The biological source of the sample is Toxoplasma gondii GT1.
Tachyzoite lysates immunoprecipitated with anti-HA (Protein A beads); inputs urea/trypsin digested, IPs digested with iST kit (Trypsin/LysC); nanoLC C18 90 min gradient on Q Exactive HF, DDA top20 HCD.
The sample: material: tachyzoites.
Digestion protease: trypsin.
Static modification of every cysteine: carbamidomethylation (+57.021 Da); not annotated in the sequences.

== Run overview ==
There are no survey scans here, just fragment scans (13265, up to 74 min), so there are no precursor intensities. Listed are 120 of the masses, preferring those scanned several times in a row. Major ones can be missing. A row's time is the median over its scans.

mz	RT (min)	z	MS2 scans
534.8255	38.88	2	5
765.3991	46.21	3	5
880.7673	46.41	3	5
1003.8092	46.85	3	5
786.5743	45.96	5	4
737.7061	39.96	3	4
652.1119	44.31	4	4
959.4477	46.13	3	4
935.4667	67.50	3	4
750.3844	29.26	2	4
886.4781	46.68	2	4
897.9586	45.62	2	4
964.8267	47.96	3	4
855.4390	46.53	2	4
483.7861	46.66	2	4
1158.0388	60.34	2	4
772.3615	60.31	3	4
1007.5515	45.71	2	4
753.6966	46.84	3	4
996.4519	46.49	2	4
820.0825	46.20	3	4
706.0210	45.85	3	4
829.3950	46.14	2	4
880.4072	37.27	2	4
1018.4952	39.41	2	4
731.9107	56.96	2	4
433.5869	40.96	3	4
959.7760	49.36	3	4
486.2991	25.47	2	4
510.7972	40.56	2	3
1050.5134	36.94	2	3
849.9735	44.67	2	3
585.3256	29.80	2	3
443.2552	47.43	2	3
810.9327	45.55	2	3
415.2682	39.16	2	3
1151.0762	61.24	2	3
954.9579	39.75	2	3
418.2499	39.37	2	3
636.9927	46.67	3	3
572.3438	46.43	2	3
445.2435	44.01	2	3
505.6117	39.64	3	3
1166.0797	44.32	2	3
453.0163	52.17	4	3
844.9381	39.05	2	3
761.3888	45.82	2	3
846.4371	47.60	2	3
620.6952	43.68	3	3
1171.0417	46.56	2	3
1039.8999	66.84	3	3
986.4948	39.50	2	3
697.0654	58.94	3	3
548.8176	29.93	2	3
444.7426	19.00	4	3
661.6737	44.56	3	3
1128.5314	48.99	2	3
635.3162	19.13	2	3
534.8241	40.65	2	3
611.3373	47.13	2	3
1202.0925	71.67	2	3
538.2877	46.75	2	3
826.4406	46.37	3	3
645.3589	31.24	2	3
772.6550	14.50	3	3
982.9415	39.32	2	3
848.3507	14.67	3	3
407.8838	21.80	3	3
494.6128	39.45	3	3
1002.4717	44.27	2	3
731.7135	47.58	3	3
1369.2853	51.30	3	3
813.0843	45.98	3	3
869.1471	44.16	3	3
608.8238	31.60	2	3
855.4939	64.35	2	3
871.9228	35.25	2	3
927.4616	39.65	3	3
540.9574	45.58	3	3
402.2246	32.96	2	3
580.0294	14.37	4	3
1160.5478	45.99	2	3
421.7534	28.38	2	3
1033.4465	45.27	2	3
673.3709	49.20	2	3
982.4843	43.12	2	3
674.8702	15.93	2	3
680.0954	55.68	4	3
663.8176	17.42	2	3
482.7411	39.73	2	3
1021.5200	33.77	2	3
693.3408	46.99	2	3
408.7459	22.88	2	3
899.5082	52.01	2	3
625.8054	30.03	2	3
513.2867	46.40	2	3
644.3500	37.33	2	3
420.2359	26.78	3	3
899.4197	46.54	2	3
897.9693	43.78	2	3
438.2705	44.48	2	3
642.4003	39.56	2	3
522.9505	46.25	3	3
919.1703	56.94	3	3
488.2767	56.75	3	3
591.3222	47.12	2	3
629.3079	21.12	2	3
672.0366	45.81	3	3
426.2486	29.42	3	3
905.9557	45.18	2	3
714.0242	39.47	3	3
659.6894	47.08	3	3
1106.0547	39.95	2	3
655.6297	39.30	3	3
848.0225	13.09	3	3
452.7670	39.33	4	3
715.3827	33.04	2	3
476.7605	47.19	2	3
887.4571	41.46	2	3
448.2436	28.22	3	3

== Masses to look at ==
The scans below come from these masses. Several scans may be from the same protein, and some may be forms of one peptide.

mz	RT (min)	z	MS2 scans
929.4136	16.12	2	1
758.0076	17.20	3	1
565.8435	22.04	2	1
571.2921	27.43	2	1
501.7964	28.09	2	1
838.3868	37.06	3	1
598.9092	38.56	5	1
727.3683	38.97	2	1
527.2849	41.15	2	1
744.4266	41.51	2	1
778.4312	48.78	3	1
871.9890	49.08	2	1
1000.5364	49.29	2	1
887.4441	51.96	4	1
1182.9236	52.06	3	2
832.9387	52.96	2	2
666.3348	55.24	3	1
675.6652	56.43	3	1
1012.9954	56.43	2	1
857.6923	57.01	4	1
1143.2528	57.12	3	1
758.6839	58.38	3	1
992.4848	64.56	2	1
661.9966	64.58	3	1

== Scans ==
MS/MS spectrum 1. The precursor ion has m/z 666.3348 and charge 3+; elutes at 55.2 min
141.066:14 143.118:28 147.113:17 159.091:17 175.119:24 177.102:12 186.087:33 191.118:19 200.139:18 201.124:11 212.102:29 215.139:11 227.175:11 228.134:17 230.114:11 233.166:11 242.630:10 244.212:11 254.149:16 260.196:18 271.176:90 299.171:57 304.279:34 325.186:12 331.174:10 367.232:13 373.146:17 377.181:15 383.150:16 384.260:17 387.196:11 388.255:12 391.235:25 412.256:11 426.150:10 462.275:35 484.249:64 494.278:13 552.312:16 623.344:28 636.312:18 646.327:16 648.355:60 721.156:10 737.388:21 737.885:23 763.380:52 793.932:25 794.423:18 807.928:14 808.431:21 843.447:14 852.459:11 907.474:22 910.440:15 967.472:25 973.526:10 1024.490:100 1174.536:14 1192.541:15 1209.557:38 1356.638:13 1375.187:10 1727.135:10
Best match: AGGIIGTAFGQGGFDWAMLK
Confidence: confident
Source protein: NAD/NADP octopine/nopaline dehydrogenase, alpha-helical domain-containing protein (TGGT1_290200, S7VXT3)
Annotated peaks: 147.113: y1; 260.196: y2; 391.235: y3; 462.275: y4; 648.355: y5; 763.380: y6; 910.440: y7; 967.472: y8; 1024.490: y9; 1209.557: y11; 1356.638: y12; 186.087: b3; 299.171: b4; 412.256: b5; 1192.541: y11-NH3; 552.312: b7-H2O; 623.344: b8-H2O; 271.176: a4; 384.260: a5; 212.102: int GTA-H2O; 227.175: int II; 228.134: int GGI; 230.114: int GTA; 377.181: int GTAF; 159.091: imm. W

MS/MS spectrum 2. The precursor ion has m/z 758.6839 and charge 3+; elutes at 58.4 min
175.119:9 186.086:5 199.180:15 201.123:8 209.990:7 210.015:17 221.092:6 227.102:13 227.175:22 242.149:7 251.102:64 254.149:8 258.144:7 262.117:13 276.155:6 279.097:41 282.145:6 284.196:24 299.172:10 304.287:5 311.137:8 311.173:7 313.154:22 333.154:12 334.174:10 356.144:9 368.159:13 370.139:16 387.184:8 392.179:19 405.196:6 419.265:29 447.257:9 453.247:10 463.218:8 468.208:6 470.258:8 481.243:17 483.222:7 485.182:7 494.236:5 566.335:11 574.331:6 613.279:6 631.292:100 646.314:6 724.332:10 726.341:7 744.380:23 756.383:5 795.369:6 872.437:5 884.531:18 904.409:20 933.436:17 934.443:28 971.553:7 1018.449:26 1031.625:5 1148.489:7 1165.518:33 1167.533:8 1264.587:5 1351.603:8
Best match: DYLANFAQSVFNCLPEEEK
Confidence: confident
Source protein: phosphoglucomutase (alpha-D-glucose-1,6-bisphosphate-dependent) (PRP1, Q95WU0)
Annotated peaks: 276.155: y2; 405.196: y3; 631.292: y5; 744.380: y6; 904.409: y7; 1018.449: y8; 1165.518: y9; 1264.587: y10; 1351.603: y11; 279.097: b2; 392.179: b3; 463.218: b4; 724.332: b6; 795.369: b7; 258.144: y2-H2O; 387.184: y3-H2O; 613.279: y5-H2O; 1148.489: y9-NH3; 251.102: a2; 186.086: int AN; 227.102: int PE; 262.117: int NF; 299.172: int LAN; 333.154: int ANF; 334.174: int SVF; 356.144: int PEE

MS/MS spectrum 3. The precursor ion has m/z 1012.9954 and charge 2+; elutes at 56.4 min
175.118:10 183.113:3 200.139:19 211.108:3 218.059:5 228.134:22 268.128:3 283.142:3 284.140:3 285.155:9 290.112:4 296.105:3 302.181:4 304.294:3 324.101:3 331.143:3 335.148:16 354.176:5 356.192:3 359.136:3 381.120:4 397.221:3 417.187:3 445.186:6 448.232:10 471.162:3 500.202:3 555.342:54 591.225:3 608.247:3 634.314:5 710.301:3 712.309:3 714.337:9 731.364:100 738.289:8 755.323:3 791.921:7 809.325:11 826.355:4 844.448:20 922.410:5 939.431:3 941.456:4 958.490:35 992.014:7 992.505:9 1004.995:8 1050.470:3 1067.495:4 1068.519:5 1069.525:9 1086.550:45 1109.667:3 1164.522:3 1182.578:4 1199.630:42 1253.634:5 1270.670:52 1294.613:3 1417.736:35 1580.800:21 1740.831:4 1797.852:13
Best match: NLGCYFALQNLPWLCR
Confidence: confident
Source protein: NAD/NADP octopine/nopaline dehydrogenase, alpha-helical domain-containing protein (TGGT1_290200, S7VXT3)
Annotated peaks: 175.118: y1; 335.148: y2; 448.232: y3; 634.314: y4; 731.364: y5; 844.448: y6; 958.490: y7; 1086.550: y8; 1199.630: y9; 1270.670: y10; 1417.736: y11; 1580.800: y12; 1740.831: y13; 1797.852: y14; 228.134: b2; 285.155: b3; 445.186: b4; 608.247: b5; 755.323: b6; 826.355: b7; 939.431: b8; 1067.495: b9; 1294.613: b11; 714.337: y5-NH3; 941.456: y7-NH3; 1069.525: y8-NH3; 1253.634: y10-NH3; 211.108: b2-NH3; 268.128: b3-NH3; 591.225: b5-NH3; 738.289: b6-NH3; 809.325: b7-NH3; 922.410: b8-NH3; 1050.470: b9-NH3; 1164.522: b10-NH3; 200.139: a2; 417.187: a4; 218.059: int GC; 284.140: int PW; 296.105: int CY-CO; 324.101: int CY; 331.143: int LGC; 356.192: int LQN; 381.120: int GCY; 397.221: int LPW

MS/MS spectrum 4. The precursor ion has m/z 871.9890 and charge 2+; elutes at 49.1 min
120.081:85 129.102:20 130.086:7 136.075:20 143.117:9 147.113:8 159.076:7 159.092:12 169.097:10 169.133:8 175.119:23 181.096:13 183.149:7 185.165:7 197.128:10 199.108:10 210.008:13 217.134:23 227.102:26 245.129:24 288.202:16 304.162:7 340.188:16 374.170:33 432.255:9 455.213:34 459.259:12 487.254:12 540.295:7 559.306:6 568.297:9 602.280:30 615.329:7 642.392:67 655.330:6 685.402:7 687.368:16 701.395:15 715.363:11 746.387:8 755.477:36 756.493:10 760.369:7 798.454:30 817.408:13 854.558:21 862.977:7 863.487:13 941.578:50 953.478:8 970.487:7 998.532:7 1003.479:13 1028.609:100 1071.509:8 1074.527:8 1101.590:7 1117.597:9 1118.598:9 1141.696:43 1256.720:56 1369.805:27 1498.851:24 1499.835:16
Best match: FPELDLSSVLPIKER
Confidence: confident
Source protein: NAD/NADP octopine/nopaline dehydrogenase, alpha-helical domain-containing protein (TGGT1_290200, S7VXT3)
Annotated peaks: 175.119: y1; 304.162: y2; 432.255: y3; 642.392: y5; 755.477: y6; 941.578: y8; 1028.609: y9; 1141.696: y10; 1256.720: y11; 1369.805: y12; 685.402: y12^2+; 1498.851: y13; 798.454: y14^2+; 245.129: b2; 374.170: b3; 487.254: b4; 602.280: b5; 715.363: b6; 1101.590: b10; 970.487: b9-H2O; 217.134: a2; 459.259: a4; 687.368: a6; 862.977: precursor-H2O^2+; 199.108: int PE-CO; 227.102: int PE; 340.188: int PEL; 455.213: int PELD; 568.297: int PELDL; 655.330: int PELDLS; 120.081: imm. F

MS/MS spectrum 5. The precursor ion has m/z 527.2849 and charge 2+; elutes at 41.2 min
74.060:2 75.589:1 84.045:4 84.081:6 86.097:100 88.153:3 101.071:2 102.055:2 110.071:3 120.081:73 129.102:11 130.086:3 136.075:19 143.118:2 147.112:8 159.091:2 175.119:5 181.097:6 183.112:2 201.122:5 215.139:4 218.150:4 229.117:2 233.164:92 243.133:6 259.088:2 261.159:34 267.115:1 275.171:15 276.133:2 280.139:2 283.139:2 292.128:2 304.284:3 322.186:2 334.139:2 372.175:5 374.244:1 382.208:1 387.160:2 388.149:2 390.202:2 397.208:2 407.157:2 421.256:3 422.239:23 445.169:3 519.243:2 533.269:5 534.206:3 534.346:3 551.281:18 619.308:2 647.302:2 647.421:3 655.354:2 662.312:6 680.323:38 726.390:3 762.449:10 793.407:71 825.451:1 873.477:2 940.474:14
Best match: LFIEEFGAK
Confidence: confident
Source protein: phosphoglucomutase (alpha-D-glucose-1,6-bisphosphate-dependent) (PRP1, Q95WU0)
Annotated peaks: 147.112: y1; 218.150: y2; 275.171: y3; 422.239: y4; 551.281: y5; 680.323: y6; 793.407: y7; 397.208: y7^2+; 940.474: y8; 261.159: b2; 374.244: b3; 129.102: y1-H2O; 130.086: y1-NH3; 201.122: y2-NH3; 533.269: y5-H2O; 662.312: y6-H2O; 233.164: a2; 215.139: int IE-CO; 243.133: int IE; 276.133: int FGA; 334.139: int EFG; 372.175: int IEE; 390.202: int FIE; 519.243: int FIEE; 84.045: imm. E-H2O; 84.081: imm. K-NH3; 86.097: imm. L/I; 102.055: imm. E; 120.081: imm. F

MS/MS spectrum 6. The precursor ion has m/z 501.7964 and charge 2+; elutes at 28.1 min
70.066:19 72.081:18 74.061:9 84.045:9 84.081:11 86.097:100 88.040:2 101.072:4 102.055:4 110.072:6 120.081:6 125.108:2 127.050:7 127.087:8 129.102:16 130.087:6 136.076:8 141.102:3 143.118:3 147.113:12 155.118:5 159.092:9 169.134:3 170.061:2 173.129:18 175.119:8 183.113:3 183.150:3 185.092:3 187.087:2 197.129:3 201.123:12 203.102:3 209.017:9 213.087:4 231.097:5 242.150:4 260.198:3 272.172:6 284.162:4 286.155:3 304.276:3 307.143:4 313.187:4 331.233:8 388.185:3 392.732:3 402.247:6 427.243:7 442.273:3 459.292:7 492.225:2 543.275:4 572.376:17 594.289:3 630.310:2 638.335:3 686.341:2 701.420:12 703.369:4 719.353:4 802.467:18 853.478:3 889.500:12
Best match: LSTELQAIK
Confidence: confident
Source protein: NAD/NADP octopine/nopaline dehydrogenase, alpha-helical domain-containing protein (TGGT1_290200, S7VXT3)
Annotated peaks: 147.113: y1; 260.198: y2; 331.233: y3; 459.292: y4; 572.376: y5; 701.420: y6; 802.467: y7; 889.500: y8; 201.123: b2; 129.102: y1-H2O; 130.087: y1-NH3; 392.732: y7-H2O^2+; 183.113: b2-H2O; 284.162: b3-H2O; 173.129: a2; 203.102: int TE-CO; 213.087: int TE-H2O; 231.097: int TE; 242.150: int LQ; 313.187: int LQA; 74.061: imm. T; 84.045: imm. E-H2O; 84.081: imm. K-NH3; 86.097: imm. L/I; 101.072: imm. Q; 102.055: imm. E

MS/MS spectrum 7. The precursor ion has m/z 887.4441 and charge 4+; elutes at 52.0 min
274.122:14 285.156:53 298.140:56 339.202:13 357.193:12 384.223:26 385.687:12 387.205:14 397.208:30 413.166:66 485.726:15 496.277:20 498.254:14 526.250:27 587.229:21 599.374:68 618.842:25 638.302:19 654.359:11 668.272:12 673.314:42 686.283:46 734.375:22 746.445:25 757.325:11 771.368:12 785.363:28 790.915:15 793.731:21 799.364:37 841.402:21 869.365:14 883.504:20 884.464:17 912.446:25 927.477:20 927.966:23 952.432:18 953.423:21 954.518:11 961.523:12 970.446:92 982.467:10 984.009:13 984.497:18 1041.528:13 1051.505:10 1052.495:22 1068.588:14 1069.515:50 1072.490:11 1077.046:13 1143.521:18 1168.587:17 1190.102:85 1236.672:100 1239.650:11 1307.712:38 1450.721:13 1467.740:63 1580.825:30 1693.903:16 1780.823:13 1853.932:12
Best match: VNAVSSDPAEVVPEADLCLICAPANAHFPLLEK
Confidence: confident
Source protein: NAD/NADP octopine/nopaline dehydrogenase, alpha-helical domain-containing protein (TGGT1_290200, S7VXT3)
Annotated peaks: 599.374: y5; 746.445: y6; 883.504: y7; 1068.588: y9; 1236.672: y11; 618.842: y11^2+; 1307.712: y12; 654.359: y12^2+; 1467.740: y13; 734.375: y13^2+; 1580.825: y14; 790.915: y14^2+; 1693.903: y15; 1853.932: y16; 927.477: y16^2+; 984.009: y17^2+; 1041.528: y18^2+; 1077.046: y19^2+; 1190.102: y21^2+; 793.731: y21^3+; 285.156: b3; 384.223: b4; 673.314: b7; 841.402: b9; 970.446: b10; 1069.515: b11; 1168.587: b12; 1450.721: y13-NH3; 952.432: b10-H2O; 953.423: b10-NH3; 1051.505: b11-H2O; 1052.495: b11-NH3; 274.122: int LC; 298.140: int PAE; 387.205: int LCL; 397.208: int PAEV; 413.166: int DPAE; 496.277: int PAEVV; 526.250: int PEADL; 638.302: int PANAHF; 686.283: int PEADLC

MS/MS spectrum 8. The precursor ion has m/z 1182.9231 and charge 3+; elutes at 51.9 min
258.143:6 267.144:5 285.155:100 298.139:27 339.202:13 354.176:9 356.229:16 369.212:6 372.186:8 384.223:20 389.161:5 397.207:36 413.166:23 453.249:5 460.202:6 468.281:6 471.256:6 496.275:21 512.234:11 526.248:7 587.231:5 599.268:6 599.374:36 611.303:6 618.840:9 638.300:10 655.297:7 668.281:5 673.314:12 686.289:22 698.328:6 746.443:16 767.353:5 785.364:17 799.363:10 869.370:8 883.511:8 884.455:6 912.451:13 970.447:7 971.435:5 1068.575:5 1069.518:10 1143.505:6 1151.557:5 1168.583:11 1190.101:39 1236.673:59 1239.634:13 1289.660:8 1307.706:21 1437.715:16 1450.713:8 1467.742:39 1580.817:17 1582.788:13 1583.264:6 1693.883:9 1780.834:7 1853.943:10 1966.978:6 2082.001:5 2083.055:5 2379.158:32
Same neutral mass as scan 7, in a different charge state and at about the same time. Shared peaks include that scan's y11, y11^2+, y12, y13, y14, y15, y16 and y21^2+.
Best match: VNAVSSDPAEVVPEADLCLICAPANAHFPLLEK
Confidence: confident
Source protein: NAD/NADP octopine/nopaline dehydrogenase, alpha-helical domain-containing protein (TGGT1_290200, S7VXT3)
Annotated peaks: 599.374: y5; 746.443: y6; 883.511: y7; 1068.575: y9; 1236.673: y11; 618.840: y11^2+; 1307.706: y12; 1467.742: y13; 1580.817: y14; 1693.883: y15; 1853.943: y16; 2379.158: y21; 1190.101: y21^2+; 1239.634: y22^2+; 1437.715: y26^2+; 285.155: b3; 384.223: b4; 471.256: b5; 673.314: b7; 970.447: b10; 1069.518: b11; 1168.583: b12; 258.143: y2-H2O; 1450.713: y13-NH3; 267.144: b3-H2O; 453.249: b5-H2O; 655.297: b7-H2O; 1151.557: b12-NH3; 356.229: a4; 298.139: int PAE; 354.176: int APAN; 372.186: int NAVS; 397.207: int PAEV; 413.166: int DPAE; 496.275: int PAEVV; 526.248: int PEADL; 638.300: int PANAHF

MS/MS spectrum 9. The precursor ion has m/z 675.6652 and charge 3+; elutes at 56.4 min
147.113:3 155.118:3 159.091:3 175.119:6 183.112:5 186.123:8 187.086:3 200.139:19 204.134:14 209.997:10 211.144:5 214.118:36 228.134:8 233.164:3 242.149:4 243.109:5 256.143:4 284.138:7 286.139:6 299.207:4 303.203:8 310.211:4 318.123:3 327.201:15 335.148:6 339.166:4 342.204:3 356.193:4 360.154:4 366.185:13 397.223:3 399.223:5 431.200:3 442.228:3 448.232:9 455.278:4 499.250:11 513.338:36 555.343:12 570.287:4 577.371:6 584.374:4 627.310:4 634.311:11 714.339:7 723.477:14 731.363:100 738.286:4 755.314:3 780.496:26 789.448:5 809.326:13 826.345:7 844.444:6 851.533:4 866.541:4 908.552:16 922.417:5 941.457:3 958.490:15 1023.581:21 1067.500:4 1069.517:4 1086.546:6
The same neutral mass as scan 3, in a different charge state and at about the same time. Recurring here: scan 3's y1, y2, y3, y4, y5, y6, y7 and y8.
Best match: NLGCYFALQNLPWLCR
Confidence: confident
Source protein: NAD/NADP octopine/nopaline dehydrogenase, alpha-helical domain-containing protein (TGGT1_290200, S7VXT3)
Annotated peaks: 175.119: y1; 335.148: y2; 448.232: y3; 634.311: y4; 731.363: y5; 366.185: y5^2+; 844.444: y6; 958.490: y7; 1086.546: y8; 228.134: b2; 755.314: b6; 826.345: b7; 1067.500: b9; 318.123: y2-NH3; 714.339: y5-NH3; 941.457: y7-NH3; 1069.517: y8-NH3; 738.286: b6-NH3; 809.326: b7-NH3; 922.417: b8-NH3; 200.139: a2; 211.144: int LP; 242.149: int LQ; 243.109: int QN; 256.143: int PW-CO; 284.138: int PW; 356.193: int LQN; 397.223: int LPW; 159.091: imm. W

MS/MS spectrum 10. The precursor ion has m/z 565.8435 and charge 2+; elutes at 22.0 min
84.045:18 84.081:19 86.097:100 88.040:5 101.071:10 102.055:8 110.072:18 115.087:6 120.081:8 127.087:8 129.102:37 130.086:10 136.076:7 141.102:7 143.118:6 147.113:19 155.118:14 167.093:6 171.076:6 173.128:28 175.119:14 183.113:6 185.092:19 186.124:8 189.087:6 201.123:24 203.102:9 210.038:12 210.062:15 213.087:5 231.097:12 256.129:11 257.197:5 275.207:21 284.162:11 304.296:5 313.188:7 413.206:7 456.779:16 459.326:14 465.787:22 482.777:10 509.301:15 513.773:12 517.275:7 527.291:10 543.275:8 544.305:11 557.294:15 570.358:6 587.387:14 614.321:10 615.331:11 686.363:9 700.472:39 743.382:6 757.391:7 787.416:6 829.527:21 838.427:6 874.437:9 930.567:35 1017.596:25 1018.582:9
Relative to scan 6, the neutral mass is about 128.09 Da heavier. Shared peaks include scan 6's b2 and y1. Moved by the same mass: scan 6's y3 to 459.326 (y4 here), y4 to 587.387 (y5 here), y5 to 700.472 (y6 here), y6 to 829.527 (y7 here), y7 to 930.567 (y8 here).
Best match: LSTELQAIKK
Confidence: confident
Source protein: NAD/NADP octopine/nopaline dehydrogenase, alpha-helical domain-containing protein (TGGT1_290200, S7VXT3)
Annotated peaks: 147.113: y1; 275.207: y2; 459.326: y4; 587.387: y5; 700.472: y6; 829.527: y7; 930.567: y8; 465.787: y8^2+; 1017.596: y9; 509.301: y9^2+; 201.123: b2; 544.305: b5; 743.382: b7; 129.102: y1-H2O; 130.086: y1-NH3; 257.197: y2-H2O; 570.358: y5-NH3; 456.779: y8-H2O^2+; 183.113: b2-H2O; 284.162: b3-H2O; 413.206: b4-H2O; 173.128: a2; 171.076: int ST-H2O; 189.087: int ST; 203.102: int TE-CO; 213.087: int TE-H2O; 231.097: int TE; 313.188: int LQA; 84.045: imm. E-H2O; 84.081: imm. K-NH3; 86.097: imm. L/I; 101.071: imm. Q; 102.055: imm. E

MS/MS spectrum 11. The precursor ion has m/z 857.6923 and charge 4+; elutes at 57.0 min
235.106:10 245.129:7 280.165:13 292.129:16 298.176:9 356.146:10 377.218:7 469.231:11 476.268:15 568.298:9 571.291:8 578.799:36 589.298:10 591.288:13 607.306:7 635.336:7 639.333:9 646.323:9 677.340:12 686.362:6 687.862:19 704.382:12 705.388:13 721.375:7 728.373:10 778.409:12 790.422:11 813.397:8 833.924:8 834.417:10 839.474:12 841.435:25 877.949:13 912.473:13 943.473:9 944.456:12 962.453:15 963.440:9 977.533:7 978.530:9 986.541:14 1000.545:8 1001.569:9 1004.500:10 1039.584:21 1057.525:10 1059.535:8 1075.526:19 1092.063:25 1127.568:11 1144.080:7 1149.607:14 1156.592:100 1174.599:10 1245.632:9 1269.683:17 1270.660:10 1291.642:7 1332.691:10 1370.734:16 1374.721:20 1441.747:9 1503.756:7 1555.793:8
Best match: AYGLTTPEEIVAPSLMAQNATLPFAHIDMLGR
Confidence: confident
Source protein: NAD/NADP octopine/nopaline dehydrogenase, alpha-helical domain-containing protein (TGGT1_290200, S7VXT3)
Annotated peaks: 476.268: y4; 591.288: y5; 704.382: y6; 841.435: y7; 912.473: y8; 1059.535: y9; 1156.592: y10; 578.799: y10^2+; 1269.683: y11; 635.336: y11^2+; 1370.734: y12; 1441.747: y13; 721.375: y13^2+; 1555.793: y14; 778.409: y14^2+; 877.949: y16^2+; 943.473: y17^2+; 1092.063: y20^2+; 728.373: y20^3+; 1127.568: y21^2+; 235.106: b2; 292.129: b3; 607.306: b6; 962.453: b9; 1075.526: b10; 1174.599: b11; 1245.632: b12; 677.340: y12-NH3^2+; 833.924: y15-NH3^2+; 1503.756: y28-NH3^2+; 589.298: b6-H2O; 686.362: b7-H2O; 1057.525: b10-H2O; 245.129: int LM; 280.165: int PSL-H2O; 298.176: int PSL; 356.146: int PEE; 469.231: int PEEI; 568.298: int PEEIV; 639.333: int PEEIVA

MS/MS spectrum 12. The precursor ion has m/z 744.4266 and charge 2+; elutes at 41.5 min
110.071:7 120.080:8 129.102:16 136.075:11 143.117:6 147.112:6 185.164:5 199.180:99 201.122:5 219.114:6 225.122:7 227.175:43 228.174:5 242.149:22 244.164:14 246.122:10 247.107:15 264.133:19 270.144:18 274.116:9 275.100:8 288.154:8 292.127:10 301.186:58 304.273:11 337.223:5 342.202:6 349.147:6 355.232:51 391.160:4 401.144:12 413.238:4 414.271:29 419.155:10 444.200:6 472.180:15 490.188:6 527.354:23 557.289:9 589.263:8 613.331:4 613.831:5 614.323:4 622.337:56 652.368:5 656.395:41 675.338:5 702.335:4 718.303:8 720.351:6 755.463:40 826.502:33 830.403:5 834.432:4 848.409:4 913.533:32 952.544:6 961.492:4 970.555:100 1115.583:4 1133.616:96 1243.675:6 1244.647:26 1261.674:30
Best match: IIQYGSAVELIGPK
Confidence: confident
Source protein: NAD/NADP octopine/nopaline dehydrogenase, alpha-helical domain-containing protein (TGGT1_290200, S7VXT3)
Annotated peaks: 147.112: y1; 244.164: y2; 301.186: y3; 414.271: y4; 527.354: y5; 656.395: y6; 755.463: y7; 826.502: y8; 913.533: y9; 970.555: y10; 1133.616: y11; 1261.674: y12; 227.175: b2; 355.232: b3; 961.492: b9; 129.102: y1-H2O; 952.544: y10-H2O; 1243.675: y12-H2O; 1244.647: y12-NH3; 622.337: y12-H2O^2+; 337.223: b3-H2O; 199.180: a2; 242.149: int IQ; 264.133: int QY-CO; 292.127: int QY; 342.202: int VEL; 349.147: int QYG; 413.238: int AVEL; 136.075: imm. Y

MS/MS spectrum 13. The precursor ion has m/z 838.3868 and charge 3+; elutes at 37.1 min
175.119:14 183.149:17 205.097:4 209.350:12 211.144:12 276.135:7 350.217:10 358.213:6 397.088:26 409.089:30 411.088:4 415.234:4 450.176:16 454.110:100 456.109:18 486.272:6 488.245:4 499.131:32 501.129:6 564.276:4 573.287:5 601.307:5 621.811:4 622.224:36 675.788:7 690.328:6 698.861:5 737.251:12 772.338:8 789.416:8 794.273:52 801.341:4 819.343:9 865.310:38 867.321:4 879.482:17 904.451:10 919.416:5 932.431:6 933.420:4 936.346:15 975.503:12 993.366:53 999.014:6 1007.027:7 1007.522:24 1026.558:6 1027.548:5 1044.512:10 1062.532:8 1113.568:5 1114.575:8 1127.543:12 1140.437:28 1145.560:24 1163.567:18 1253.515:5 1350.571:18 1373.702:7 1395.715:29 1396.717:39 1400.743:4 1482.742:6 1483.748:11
Best match: VLHPDQVDASTPLFGAAGDGDCDR
Confidence: confident
Source protein: phosphoglucomutase (alpha-D-glucose-1,6-bisphosphate-dependent) (PRP1, Q95WU0)
Annotated peaks: 175.119: y1; 450.176: y3; 622.224: y5; 737.251: y6; 794.273: y7; 865.310: y8; 936.346: y9; 993.366: y10; 1140.437: y11; 1253.515: y12; 1350.571: y13; 675.788: y13^2+; 350.217: b3; 904.451: b8; 488.245: b9^2+; 1163.567: b11; 1373.702: b13; 1044.512: b10-H2O; 1145.560: b11-H2O; 573.287: b11-H2O^2+; 621.811: b12-H2O^2+; 183.149: int PL-CO; 205.097: int FG; 211.144: int PL; 276.135: int FGA; 358.213: int PLF; 415.234: int PLFG; 486.272: int PLFGA

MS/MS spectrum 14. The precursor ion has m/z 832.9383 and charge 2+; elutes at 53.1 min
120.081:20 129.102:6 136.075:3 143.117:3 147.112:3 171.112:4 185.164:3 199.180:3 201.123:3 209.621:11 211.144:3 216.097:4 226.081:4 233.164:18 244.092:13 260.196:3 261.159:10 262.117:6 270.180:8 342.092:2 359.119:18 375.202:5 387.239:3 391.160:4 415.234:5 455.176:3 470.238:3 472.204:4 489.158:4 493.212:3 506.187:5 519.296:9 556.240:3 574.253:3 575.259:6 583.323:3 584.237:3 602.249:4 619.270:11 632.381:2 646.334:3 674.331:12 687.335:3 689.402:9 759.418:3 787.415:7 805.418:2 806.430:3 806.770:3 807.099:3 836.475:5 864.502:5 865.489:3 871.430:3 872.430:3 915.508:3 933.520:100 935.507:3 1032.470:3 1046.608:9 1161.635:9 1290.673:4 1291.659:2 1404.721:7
Best match: LFNEDIPFGLCVLK
Confidence: confident
Source protein: NAD/NADP octopine/nopaline dehydrogenase, alpha-helical domain-containing protein (TGGT1_290200, S7VXT3)
Annotated peaks: 147.112: y1; 260.196: y2; 519.296: y4; 632.381: y5; 689.402: y6; 836.475: y7; 933.520: y8; 1046.608: y9; 1161.635: y10; 1290.673: y11; 1404.721: y12; 261.159: b2; 375.202: b3; 619.270: b5; 129.102: y1-H2O; 602.249: b5-NH3; 233.164: a2; 143.117: int GL-CO; 171.112: int GL; 211.144: int IP; 216.097: int NE-CO; 226.081: int NE-H2O; 244.092: int NE; 262.117: int FN; 359.119: int NED; 391.160: int FNE; 415.234: int IPFG; 472.204: int NEDI; 506.187: int FNED; 674.331: int PFGLCV; 120.081: imm. F

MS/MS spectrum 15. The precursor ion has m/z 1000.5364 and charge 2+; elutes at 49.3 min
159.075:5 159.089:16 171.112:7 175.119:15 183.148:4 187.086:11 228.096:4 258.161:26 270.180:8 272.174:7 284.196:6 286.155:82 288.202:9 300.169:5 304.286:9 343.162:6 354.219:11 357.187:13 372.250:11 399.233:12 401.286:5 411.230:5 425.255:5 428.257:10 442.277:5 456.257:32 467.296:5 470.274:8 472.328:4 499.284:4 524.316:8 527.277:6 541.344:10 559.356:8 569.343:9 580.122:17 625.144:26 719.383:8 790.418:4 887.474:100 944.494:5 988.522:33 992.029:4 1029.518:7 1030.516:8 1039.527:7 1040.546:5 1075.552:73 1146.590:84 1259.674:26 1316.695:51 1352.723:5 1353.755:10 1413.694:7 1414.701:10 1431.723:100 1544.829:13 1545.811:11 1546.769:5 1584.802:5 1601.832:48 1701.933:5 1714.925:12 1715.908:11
Best match: VWIGLN(deam)GLASTPACSAIIR
Confidence: confident
Source protein: phosphoglucomutase (alpha-D-glucose-1,6-bisphosphate-dependent) (PRP1, Q95WU0)
Annotated peaks: 175.119: y1; 288.202: y2; 401.286: y3; 472.328: y4; 559.356: y5; 719.383: y6; 790.418: y7; 887.474: y8; 988.522: y9; 1075.552: y10; 1146.590: y11; 1259.674: y12; 1316.695: y13; 1431.723: y14; 1601.832: y16; 1714.925: y17; 286.155: b2; 399.233: b3; 456.257: b4; 569.343: b5; 541.344: y5-H2O; 1414.701: y14-NH3; 1584.802: y16-NH3; 258.161: a2; 992.029: precursor-NH3^2+; 159.075: int AS; 171.112: int IG; 272.174: int WI-CO; 284.196: int IGL; 300.169: int WI; 343.162: int GLN(deam)G; 470.274: int WIGL; 159.089: imm. W

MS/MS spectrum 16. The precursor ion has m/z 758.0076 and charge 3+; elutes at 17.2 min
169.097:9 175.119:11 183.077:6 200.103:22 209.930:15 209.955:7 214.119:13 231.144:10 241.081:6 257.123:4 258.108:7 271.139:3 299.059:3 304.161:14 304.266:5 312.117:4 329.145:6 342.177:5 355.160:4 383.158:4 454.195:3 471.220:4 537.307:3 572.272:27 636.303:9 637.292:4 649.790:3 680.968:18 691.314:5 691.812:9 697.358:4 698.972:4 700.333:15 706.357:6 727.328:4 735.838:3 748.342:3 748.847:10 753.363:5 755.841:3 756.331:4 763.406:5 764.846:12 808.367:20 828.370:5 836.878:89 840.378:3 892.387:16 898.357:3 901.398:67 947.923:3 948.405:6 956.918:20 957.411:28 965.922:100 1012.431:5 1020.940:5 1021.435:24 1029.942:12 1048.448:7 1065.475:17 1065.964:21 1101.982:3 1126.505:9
Best match: AAAQEEGSEQQPEEQAREER
Confidence: confident
Source protein: Uncharacterized protein (TGGT1_321550, A0A125YX79)
Annotated peaks: 175.119: y1; 304.161: y2; 572.272: y9^2+; 636.303: y10^2+; 700.333: y11^2+; 764.846: y12^2+; 808.367: y13^2+; 836.878: y14^2+; 901.398: y15^2+; 965.922: y16^2+; 1029.942: y17^2+; 1065.475: y18^2+; 214.119: b3; 342.177: b4; 471.220: b5; 1126.505: y9-NH3; 691.812: y11-NH3^2+; 755.841: y12-H2O^2+; 756.331: y12-NH3^2+; 828.370: y14-NH3^2+; 892.387: y15-H2O^2+; 956.918: y16-H2O^2+; 957.411: y16-NH3^2+; 1020.940: y17-H2O^2+; 1021.435: y17-NH3^2+; 454.195: b5-NH3; 200.103: int AQ; 257.123: int QQ; 258.108: int QE; 271.139: int AAQ; 329.145: int AQE; 355.160: int QPE

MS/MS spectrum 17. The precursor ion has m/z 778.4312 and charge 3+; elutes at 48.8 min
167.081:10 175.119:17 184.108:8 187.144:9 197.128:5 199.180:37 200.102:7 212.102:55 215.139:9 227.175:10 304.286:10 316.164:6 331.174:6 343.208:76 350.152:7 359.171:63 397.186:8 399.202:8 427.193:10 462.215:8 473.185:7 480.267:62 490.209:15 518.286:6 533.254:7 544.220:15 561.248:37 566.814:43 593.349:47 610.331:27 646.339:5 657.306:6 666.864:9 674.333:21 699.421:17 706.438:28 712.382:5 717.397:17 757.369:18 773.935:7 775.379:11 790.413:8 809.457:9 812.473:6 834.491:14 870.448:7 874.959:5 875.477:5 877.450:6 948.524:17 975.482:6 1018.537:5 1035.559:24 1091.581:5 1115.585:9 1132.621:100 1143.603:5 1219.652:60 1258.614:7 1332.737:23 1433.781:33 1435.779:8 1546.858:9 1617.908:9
Best match: LLPNFMAITLSPSNQIIHPAR
Confidence: confident
Source protein: NAD/NADP octopine/nopaline dehydrogenase, alpha-helical domain-containing protein (TGGT1_290200, S7VXT3)
Annotated peaks: 175.119: y1; 343.208: y3; 480.267: y4; 593.349: y5; 706.438: y6; 834.491: y7; 948.524: y8; 1035.559: y9; 518.286: y9^2+; 1132.621: y10; 566.814: y10^2+; 1219.652: y11; 610.331: y11^2+; 1332.737: y12; 666.864: y12^2+; 1433.781: y13; 717.397: y13^2+; 1546.858: y14; 773.935: y14^2+; 1617.908: y15; 809.457: y15^2+; 227.175: b2; 1018.537: y9-NH3; 1115.585: y10-NH3; 199.180: a2; 184.108: int PN-CO; 187.144: int IT-CO; 197.128: int IT-H2O; 212.102: int PN; 215.139: int IT; 350.152: int FMA; 359.171: int PNF; 427.193: int PSNQ; 490.209: int PNFM; 561.248: int PNFMA; 674.333: int PNFMAI

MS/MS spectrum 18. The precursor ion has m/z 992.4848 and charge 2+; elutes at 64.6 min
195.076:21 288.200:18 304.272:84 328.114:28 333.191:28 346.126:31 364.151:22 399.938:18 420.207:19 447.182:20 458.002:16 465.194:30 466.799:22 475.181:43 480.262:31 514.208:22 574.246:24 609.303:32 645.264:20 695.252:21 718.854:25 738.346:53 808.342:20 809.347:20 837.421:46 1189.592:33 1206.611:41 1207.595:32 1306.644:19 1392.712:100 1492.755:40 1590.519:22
Best match: ETDFVSVQQIVEEFWK
Confidence: confident
Source protein: phosphoglucomutase (alpha-D-glucose-1,6-bisphosphate-dependent) (PRP1, Q95WU0)
Annotated peaks: 333.191: y2; 480.262: y3; 609.303: y4; 738.346: y5; 837.421: y6; 1206.611: y9; 1392.712: y11; 346.126: b3; 1189.592: y9-NH3; 328.114: b3-H2O; 475.181: b4-H2O; 574.246: b5-H2O; 364.151: int TDF

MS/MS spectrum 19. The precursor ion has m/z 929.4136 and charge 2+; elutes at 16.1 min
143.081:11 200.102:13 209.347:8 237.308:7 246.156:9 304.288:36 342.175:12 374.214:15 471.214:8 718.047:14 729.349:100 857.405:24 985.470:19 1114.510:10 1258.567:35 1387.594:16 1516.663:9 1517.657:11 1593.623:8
Best match: AAAQEEGSEQQPEEQAR
Confidence: confident
Source protein: Uncharacterized protein (TGGT1_321550, A0A125YX79)
Annotated peaks: 246.156: y2; 374.214: y3; 729.349: y6; 857.405: y7; 985.470: y8; 1114.510: y9; 1258.567: y11; 1387.594: y12; 1516.663: y13; 143.081: b2; 342.175: b4; 471.214: b5; 200.102: int AQ; 1517.657: y13 isotope

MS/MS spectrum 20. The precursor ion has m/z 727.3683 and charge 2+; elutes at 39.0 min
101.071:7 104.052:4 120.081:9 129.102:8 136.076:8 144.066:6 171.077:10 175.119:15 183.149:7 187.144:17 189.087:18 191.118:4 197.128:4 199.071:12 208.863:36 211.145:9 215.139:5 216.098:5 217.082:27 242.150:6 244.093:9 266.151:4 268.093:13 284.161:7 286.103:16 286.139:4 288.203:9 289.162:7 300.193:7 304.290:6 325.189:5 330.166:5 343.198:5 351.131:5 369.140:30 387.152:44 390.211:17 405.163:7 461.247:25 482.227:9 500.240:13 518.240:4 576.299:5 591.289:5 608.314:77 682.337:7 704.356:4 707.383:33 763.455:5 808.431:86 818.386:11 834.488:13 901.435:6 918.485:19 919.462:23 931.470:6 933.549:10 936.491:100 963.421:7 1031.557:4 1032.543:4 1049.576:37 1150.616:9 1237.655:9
Best match: DTSTLQTVFATNR
Confidence: confident
Source protein: NAD/NADP octopine/nopaline dehydrogenase, alpha-helical domain-containing protein (TGGT1_290200, S7VXT3)
Annotated peaks: 175.119: y1; 289.162: y2; 390.211: y3; 461.247: y4; 608.314: y5; 707.383: y6; 808.431: y7; 936.491: y8; 1049.576: y9; 1150.616: y10; 1237.655: y11; 217.082: b2; 405.163: b4; 591.289: y5-NH3; 918.485: y8-H2O; 919.462: y8-NH3; 1031.557: y9-H2O; 1032.543: y9-NH3; 199.071: b2-H2O; 286.103: b3-H2O; 387.152: b4-H2O; 500.240: b5-H2O; 189.087: a2; 187.144: int TL-CO; 197.128: int TL-H2O; 215.139: int TL; 216.098: int TN; 242.150: int LQ; 325.189: int TLQ-H2O; 343.198: int TLQ; 101.071: imm. Q; 120.081: imm. F

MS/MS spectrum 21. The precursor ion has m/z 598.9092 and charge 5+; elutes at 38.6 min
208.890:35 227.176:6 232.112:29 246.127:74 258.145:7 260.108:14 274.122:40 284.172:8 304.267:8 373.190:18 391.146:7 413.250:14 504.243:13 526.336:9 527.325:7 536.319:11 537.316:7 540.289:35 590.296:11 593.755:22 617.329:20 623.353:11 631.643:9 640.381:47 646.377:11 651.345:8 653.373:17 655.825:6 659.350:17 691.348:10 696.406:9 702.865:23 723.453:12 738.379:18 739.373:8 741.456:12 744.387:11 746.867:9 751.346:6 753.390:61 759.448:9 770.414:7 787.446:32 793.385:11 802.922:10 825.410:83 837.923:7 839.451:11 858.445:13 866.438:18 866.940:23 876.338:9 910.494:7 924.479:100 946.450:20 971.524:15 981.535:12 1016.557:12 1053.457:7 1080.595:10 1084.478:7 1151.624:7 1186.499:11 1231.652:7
Best match: TKSPLLTVCVCGGGNSAHAVAAWLGQAHK
Confidence: fairly confident
Source protein: NAD/NADP octopine/nopaline dehydrogenase, alpha-helical domain-containing protein (TGGT1_290200, S7VXT3)
Annotated peaks: 284.172: y2; 540.289: y5; 653.373: y6; 839.451: y7; 910.494: y8; 981.535: y9; 1080.595: y10; 1151.624: y11; 837.923: y17^2+; 866.438: y18^2+; 946.450: y19^2+; 527.325: b5; 741.456: b7; 723.453: b7-H2O; 866.940: y18^2+ isotope

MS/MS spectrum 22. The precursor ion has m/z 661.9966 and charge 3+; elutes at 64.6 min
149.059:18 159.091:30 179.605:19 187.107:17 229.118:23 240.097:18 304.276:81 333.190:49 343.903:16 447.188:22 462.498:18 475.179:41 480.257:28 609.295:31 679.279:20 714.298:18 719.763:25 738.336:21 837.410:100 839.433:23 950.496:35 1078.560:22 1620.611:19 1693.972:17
The same neutral mass as scan 18, at another charge and at about the same time. Shared peaks include scan 18's y2, y3, y4, y5 and y6.
Best match: ETDFVSVQQIVEEFWK
Confidence: fairly confident
Source protein: phosphoglucomutase (alpha-D-glucose-1,6-bisphosphate-dependent) (PRP1, Q95WU0)
Annotated peaks: 333.190: y2; 480.257: y3; 609.295: y4; 738.336: y5; 837.410: y6; 950.496: y7; 1078.560: y8; 679.279: b6; 475.179: b4-H2O; 187.107: int VS; 229.118: int VE; 159.091: imm. W

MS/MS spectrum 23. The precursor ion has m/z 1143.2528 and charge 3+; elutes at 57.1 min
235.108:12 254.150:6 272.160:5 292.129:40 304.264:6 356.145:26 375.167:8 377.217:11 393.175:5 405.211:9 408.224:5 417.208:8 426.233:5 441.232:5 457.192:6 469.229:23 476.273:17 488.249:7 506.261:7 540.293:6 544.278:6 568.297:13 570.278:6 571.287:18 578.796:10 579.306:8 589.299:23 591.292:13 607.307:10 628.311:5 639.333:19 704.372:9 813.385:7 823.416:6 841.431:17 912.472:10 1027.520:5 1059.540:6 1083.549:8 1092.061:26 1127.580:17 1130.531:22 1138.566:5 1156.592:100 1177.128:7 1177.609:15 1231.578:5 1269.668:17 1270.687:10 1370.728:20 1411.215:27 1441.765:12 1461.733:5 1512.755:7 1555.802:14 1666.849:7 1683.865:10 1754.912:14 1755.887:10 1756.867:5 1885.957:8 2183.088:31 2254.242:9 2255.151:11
Same neutral mass as scan 11, in a different charge state and at about the same time. Recurring here: scan 11's y10, y10^2+, y11, y12, y13, y14, y20^2+ and y21^2+.
Best match: AYGLTTPEEIVAPSLMAQNATLPFAHIDMLGR
Confidence: confident
Source protein: NAD/NADP octopine/nopaline dehydrogenase, alpha-helical domain-containing protein (TGGT1_290200, S7VXT3)
Annotated peaks: 476.273: y4; 591.292: y5; 841.431: y7; 912.472: y8; 1059.540: y9; 1156.592: y10; 578.796: y10^2+; 1269.668: y11; 1370.728: y12; 1441.765: y13; 1555.802: y14; 1683.865: y15; 1754.912: y16; 1885.957: y17; 2183.088: y20; 1092.061: y20^2+; 1127.580: y21^2+; 1177.128: y22^2+; 1411.215: y26^2+; 1461.733: y27^2+; 235.108: b2; 292.129: b3; 405.211: b4; 506.261: b5; 607.307: b6; 704.372: b7; 823.416: y7-H2O; 1138.566: y10-H2O; 570.278: y10-NH3^2+; 1666.849: y15-NH3; 1083.549: y20-NH3^2+; 488.249: b5-H2O; 589.299: b6-H2O; 2255.151: b22-NH3; 377.217: a4; 254.150: int GLT-H2O; 272.160: int GLT; 356.145: int PEE; 457.192: int TPEE; 469.229: int PEEI; 568.297: int PEEIV; 628.311: int PSLMAQ; 639.333: int PEEIVA

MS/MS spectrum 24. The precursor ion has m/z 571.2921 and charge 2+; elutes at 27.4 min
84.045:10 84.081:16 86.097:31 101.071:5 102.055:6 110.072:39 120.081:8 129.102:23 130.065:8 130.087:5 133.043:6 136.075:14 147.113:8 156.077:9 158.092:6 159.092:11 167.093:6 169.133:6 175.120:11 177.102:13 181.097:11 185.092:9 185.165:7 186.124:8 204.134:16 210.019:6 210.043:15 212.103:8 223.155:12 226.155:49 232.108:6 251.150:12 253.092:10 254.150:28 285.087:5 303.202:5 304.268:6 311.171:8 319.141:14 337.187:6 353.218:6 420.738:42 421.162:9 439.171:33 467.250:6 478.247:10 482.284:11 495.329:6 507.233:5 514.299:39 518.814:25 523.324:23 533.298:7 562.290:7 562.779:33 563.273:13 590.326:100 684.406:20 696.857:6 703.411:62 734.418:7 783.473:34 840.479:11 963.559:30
Best match: WDHLGSITGR
Confidence: confident
Source protein: NAD/NADP octopine/nopaline dehydrogenase, alpha-helical domain-containing protein (TGGT1_290200, S7VXT3)
Annotated peaks: 175.120: y1; 533.298: y5; 590.326: y6; 703.411: y7; 840.479: y8; 420.738: y8^2+; 478.247: y9^2+; 439.171: b3; 158.092: y1-NH3; 421.162: b3-H2O; 562.290: precursor-H2O^2+; 562.779: precursor-NH3^2+; 223.155: int HL-CO; 251.150: int HL; 253.092: int DH; 86.097: imm. L/I; 110.072: imm. H; 159.092: imm. W

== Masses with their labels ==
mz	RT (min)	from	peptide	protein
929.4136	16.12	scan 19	AAAQEEGSEQQPEEQAR	Uncharacterized protein (A0A125YX79)
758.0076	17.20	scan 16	AAAQEEGSEQQPEEQAREER	Uncharacterized protein (A0A125YX79)
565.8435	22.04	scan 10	LSTELQAIKK	NAD/NADP octopine/nopaline dehydrogenase, alpha-helical domain-containing protein (S7VXT3)
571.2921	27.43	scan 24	WDHLGSITGR	NAD/NADP octopine/nopaline dehydrogenase, alpha-helical domain-containing protein (S7VXT3)
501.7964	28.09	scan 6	LSTELQAIK	NAD/NADP octopine/nopaline dehydrogenase, alpha-helical domain-containing protein (S7VXT3)
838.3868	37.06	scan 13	VLHPDQVDASTPLFGAAGDGDCDR	PRP1
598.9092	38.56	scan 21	TKSPLLTVCVCGGGNSAHAVAAWLGQAHK	NAD/NADP octopine/nopaline dehydrogenase, alpha-helical domain-containing protein (S7VXT3)
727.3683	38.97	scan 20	DTSTLQTVFATNR	NAD/NADP octopine/nopaline dehydrogenase, alpha-helical domain-containing protein (S7VXT3)
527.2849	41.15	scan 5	LFIEEFGAK	PRP1
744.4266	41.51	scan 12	IIQYGSAVELIGPK	NAD/NADP octopine/nopaline dehydrogenase, alpha-helical domain-containing protein (S7VXT3)
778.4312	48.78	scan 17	LLPNFMAITLSPSNQIIHPAR	NAD/NADP octopine/nopaline dehydrogenase, alpha-helical domain-containing protein (S7VXT3)
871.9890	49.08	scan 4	FPELDLSSVLPIKER	NAD/NADP octopine/nopaline dehydrogenase, alpha-helical domain-containing protein (S7VXT3)
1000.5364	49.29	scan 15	VWIGLN(deam)GLASTPACSAIIR	PRP1
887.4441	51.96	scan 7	VNAVSSDPAEVVPEADLCLICAPANAHFPLLEK	NAD/NADP octopine/nopaline dehydrogenase, alpha-helical domain-containing protein (S7VXT3)
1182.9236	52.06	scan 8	VNAVSSDPAEVVPEADLCLICAPANAHFPLLEK	NAD/NADP octopine/nopaline dehydrogenase, alpha-helical domain-containing protein (S7VXT3)
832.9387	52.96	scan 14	LFNEDIPFGLCVLK	NAD/NADP octopine/nopaline dehydrogenase, alpha-helical domain-containing protein (S7VXT3)
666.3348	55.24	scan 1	AGGIIGTAFGQGGFDWAMLK	NAD/NADP octopine/nopaline dehydrogenase, alpha-helical domain-containing protein (S7VXT3)
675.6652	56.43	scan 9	NLGCYFALQNLPWLCR	NAD/NADP octopine/nopaline dehydrogenase, alpha-helical domain-containing protein (S7VXT3)
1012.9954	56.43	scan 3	NLGCYFALQNLPWLCR	NAD/NADP octopine/nopaline dehydrogenase, alpha-helical domain-containing protein (S7VXT3)
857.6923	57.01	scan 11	AYGLTTPEEIVAPSLMAQNATLPFAHIDMLGR	NAD/NADP octopine/nopaline dehydrogenase, alpha-helical domain-containing protein (S7VXT3)
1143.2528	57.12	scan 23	AYGLTTPEEIVAPSLMAQNATLPFAHIDMLGR	NAD/NADP octopine/nopaline dehydrogenase, alpha-helical domain-containing protein (S7VXT3)
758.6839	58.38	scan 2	DYLANFAQSVFNCLPEEEK	PRP1
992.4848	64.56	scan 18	ETDFVSVQQIVEEFWK	PRP1
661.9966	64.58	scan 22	ETDFVSVQQIVEEFWK	PRP1

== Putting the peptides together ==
- Scans 1, 3, 4, 6, 7, 8, 9, 10, 11, 12, 14, 17, 20, 21, 23 and 24: 13 peptides of NAD/NADP octopine/nopaline dehydrogenase, alpha-helical domain-containing protein (TGGT1_290200, S7VXT3). These scans cover residues 15-43, 70-112, 119-138, 148-177, 207-227, 265-274, 280-294, 305-317, 341-354 and 401-432 of its 435 residues.
- Scans 2, 5, 13, 15, 18 and 22: 5 peptides of phosphoglucomutase (alpha-D-glucose-1,6-bisphosphate-dependent) (PRP1, Q95WU0). These scans cover residues 60-78, 112-130, 260-268, 302-325 and 472-487 of its 637 residues.
- Scans 16 and 19: 2 peptides of Uncharacterized protein (TGGT1_321550, A0A125YX79). These scans cover residues 133-152 of its 335 residues.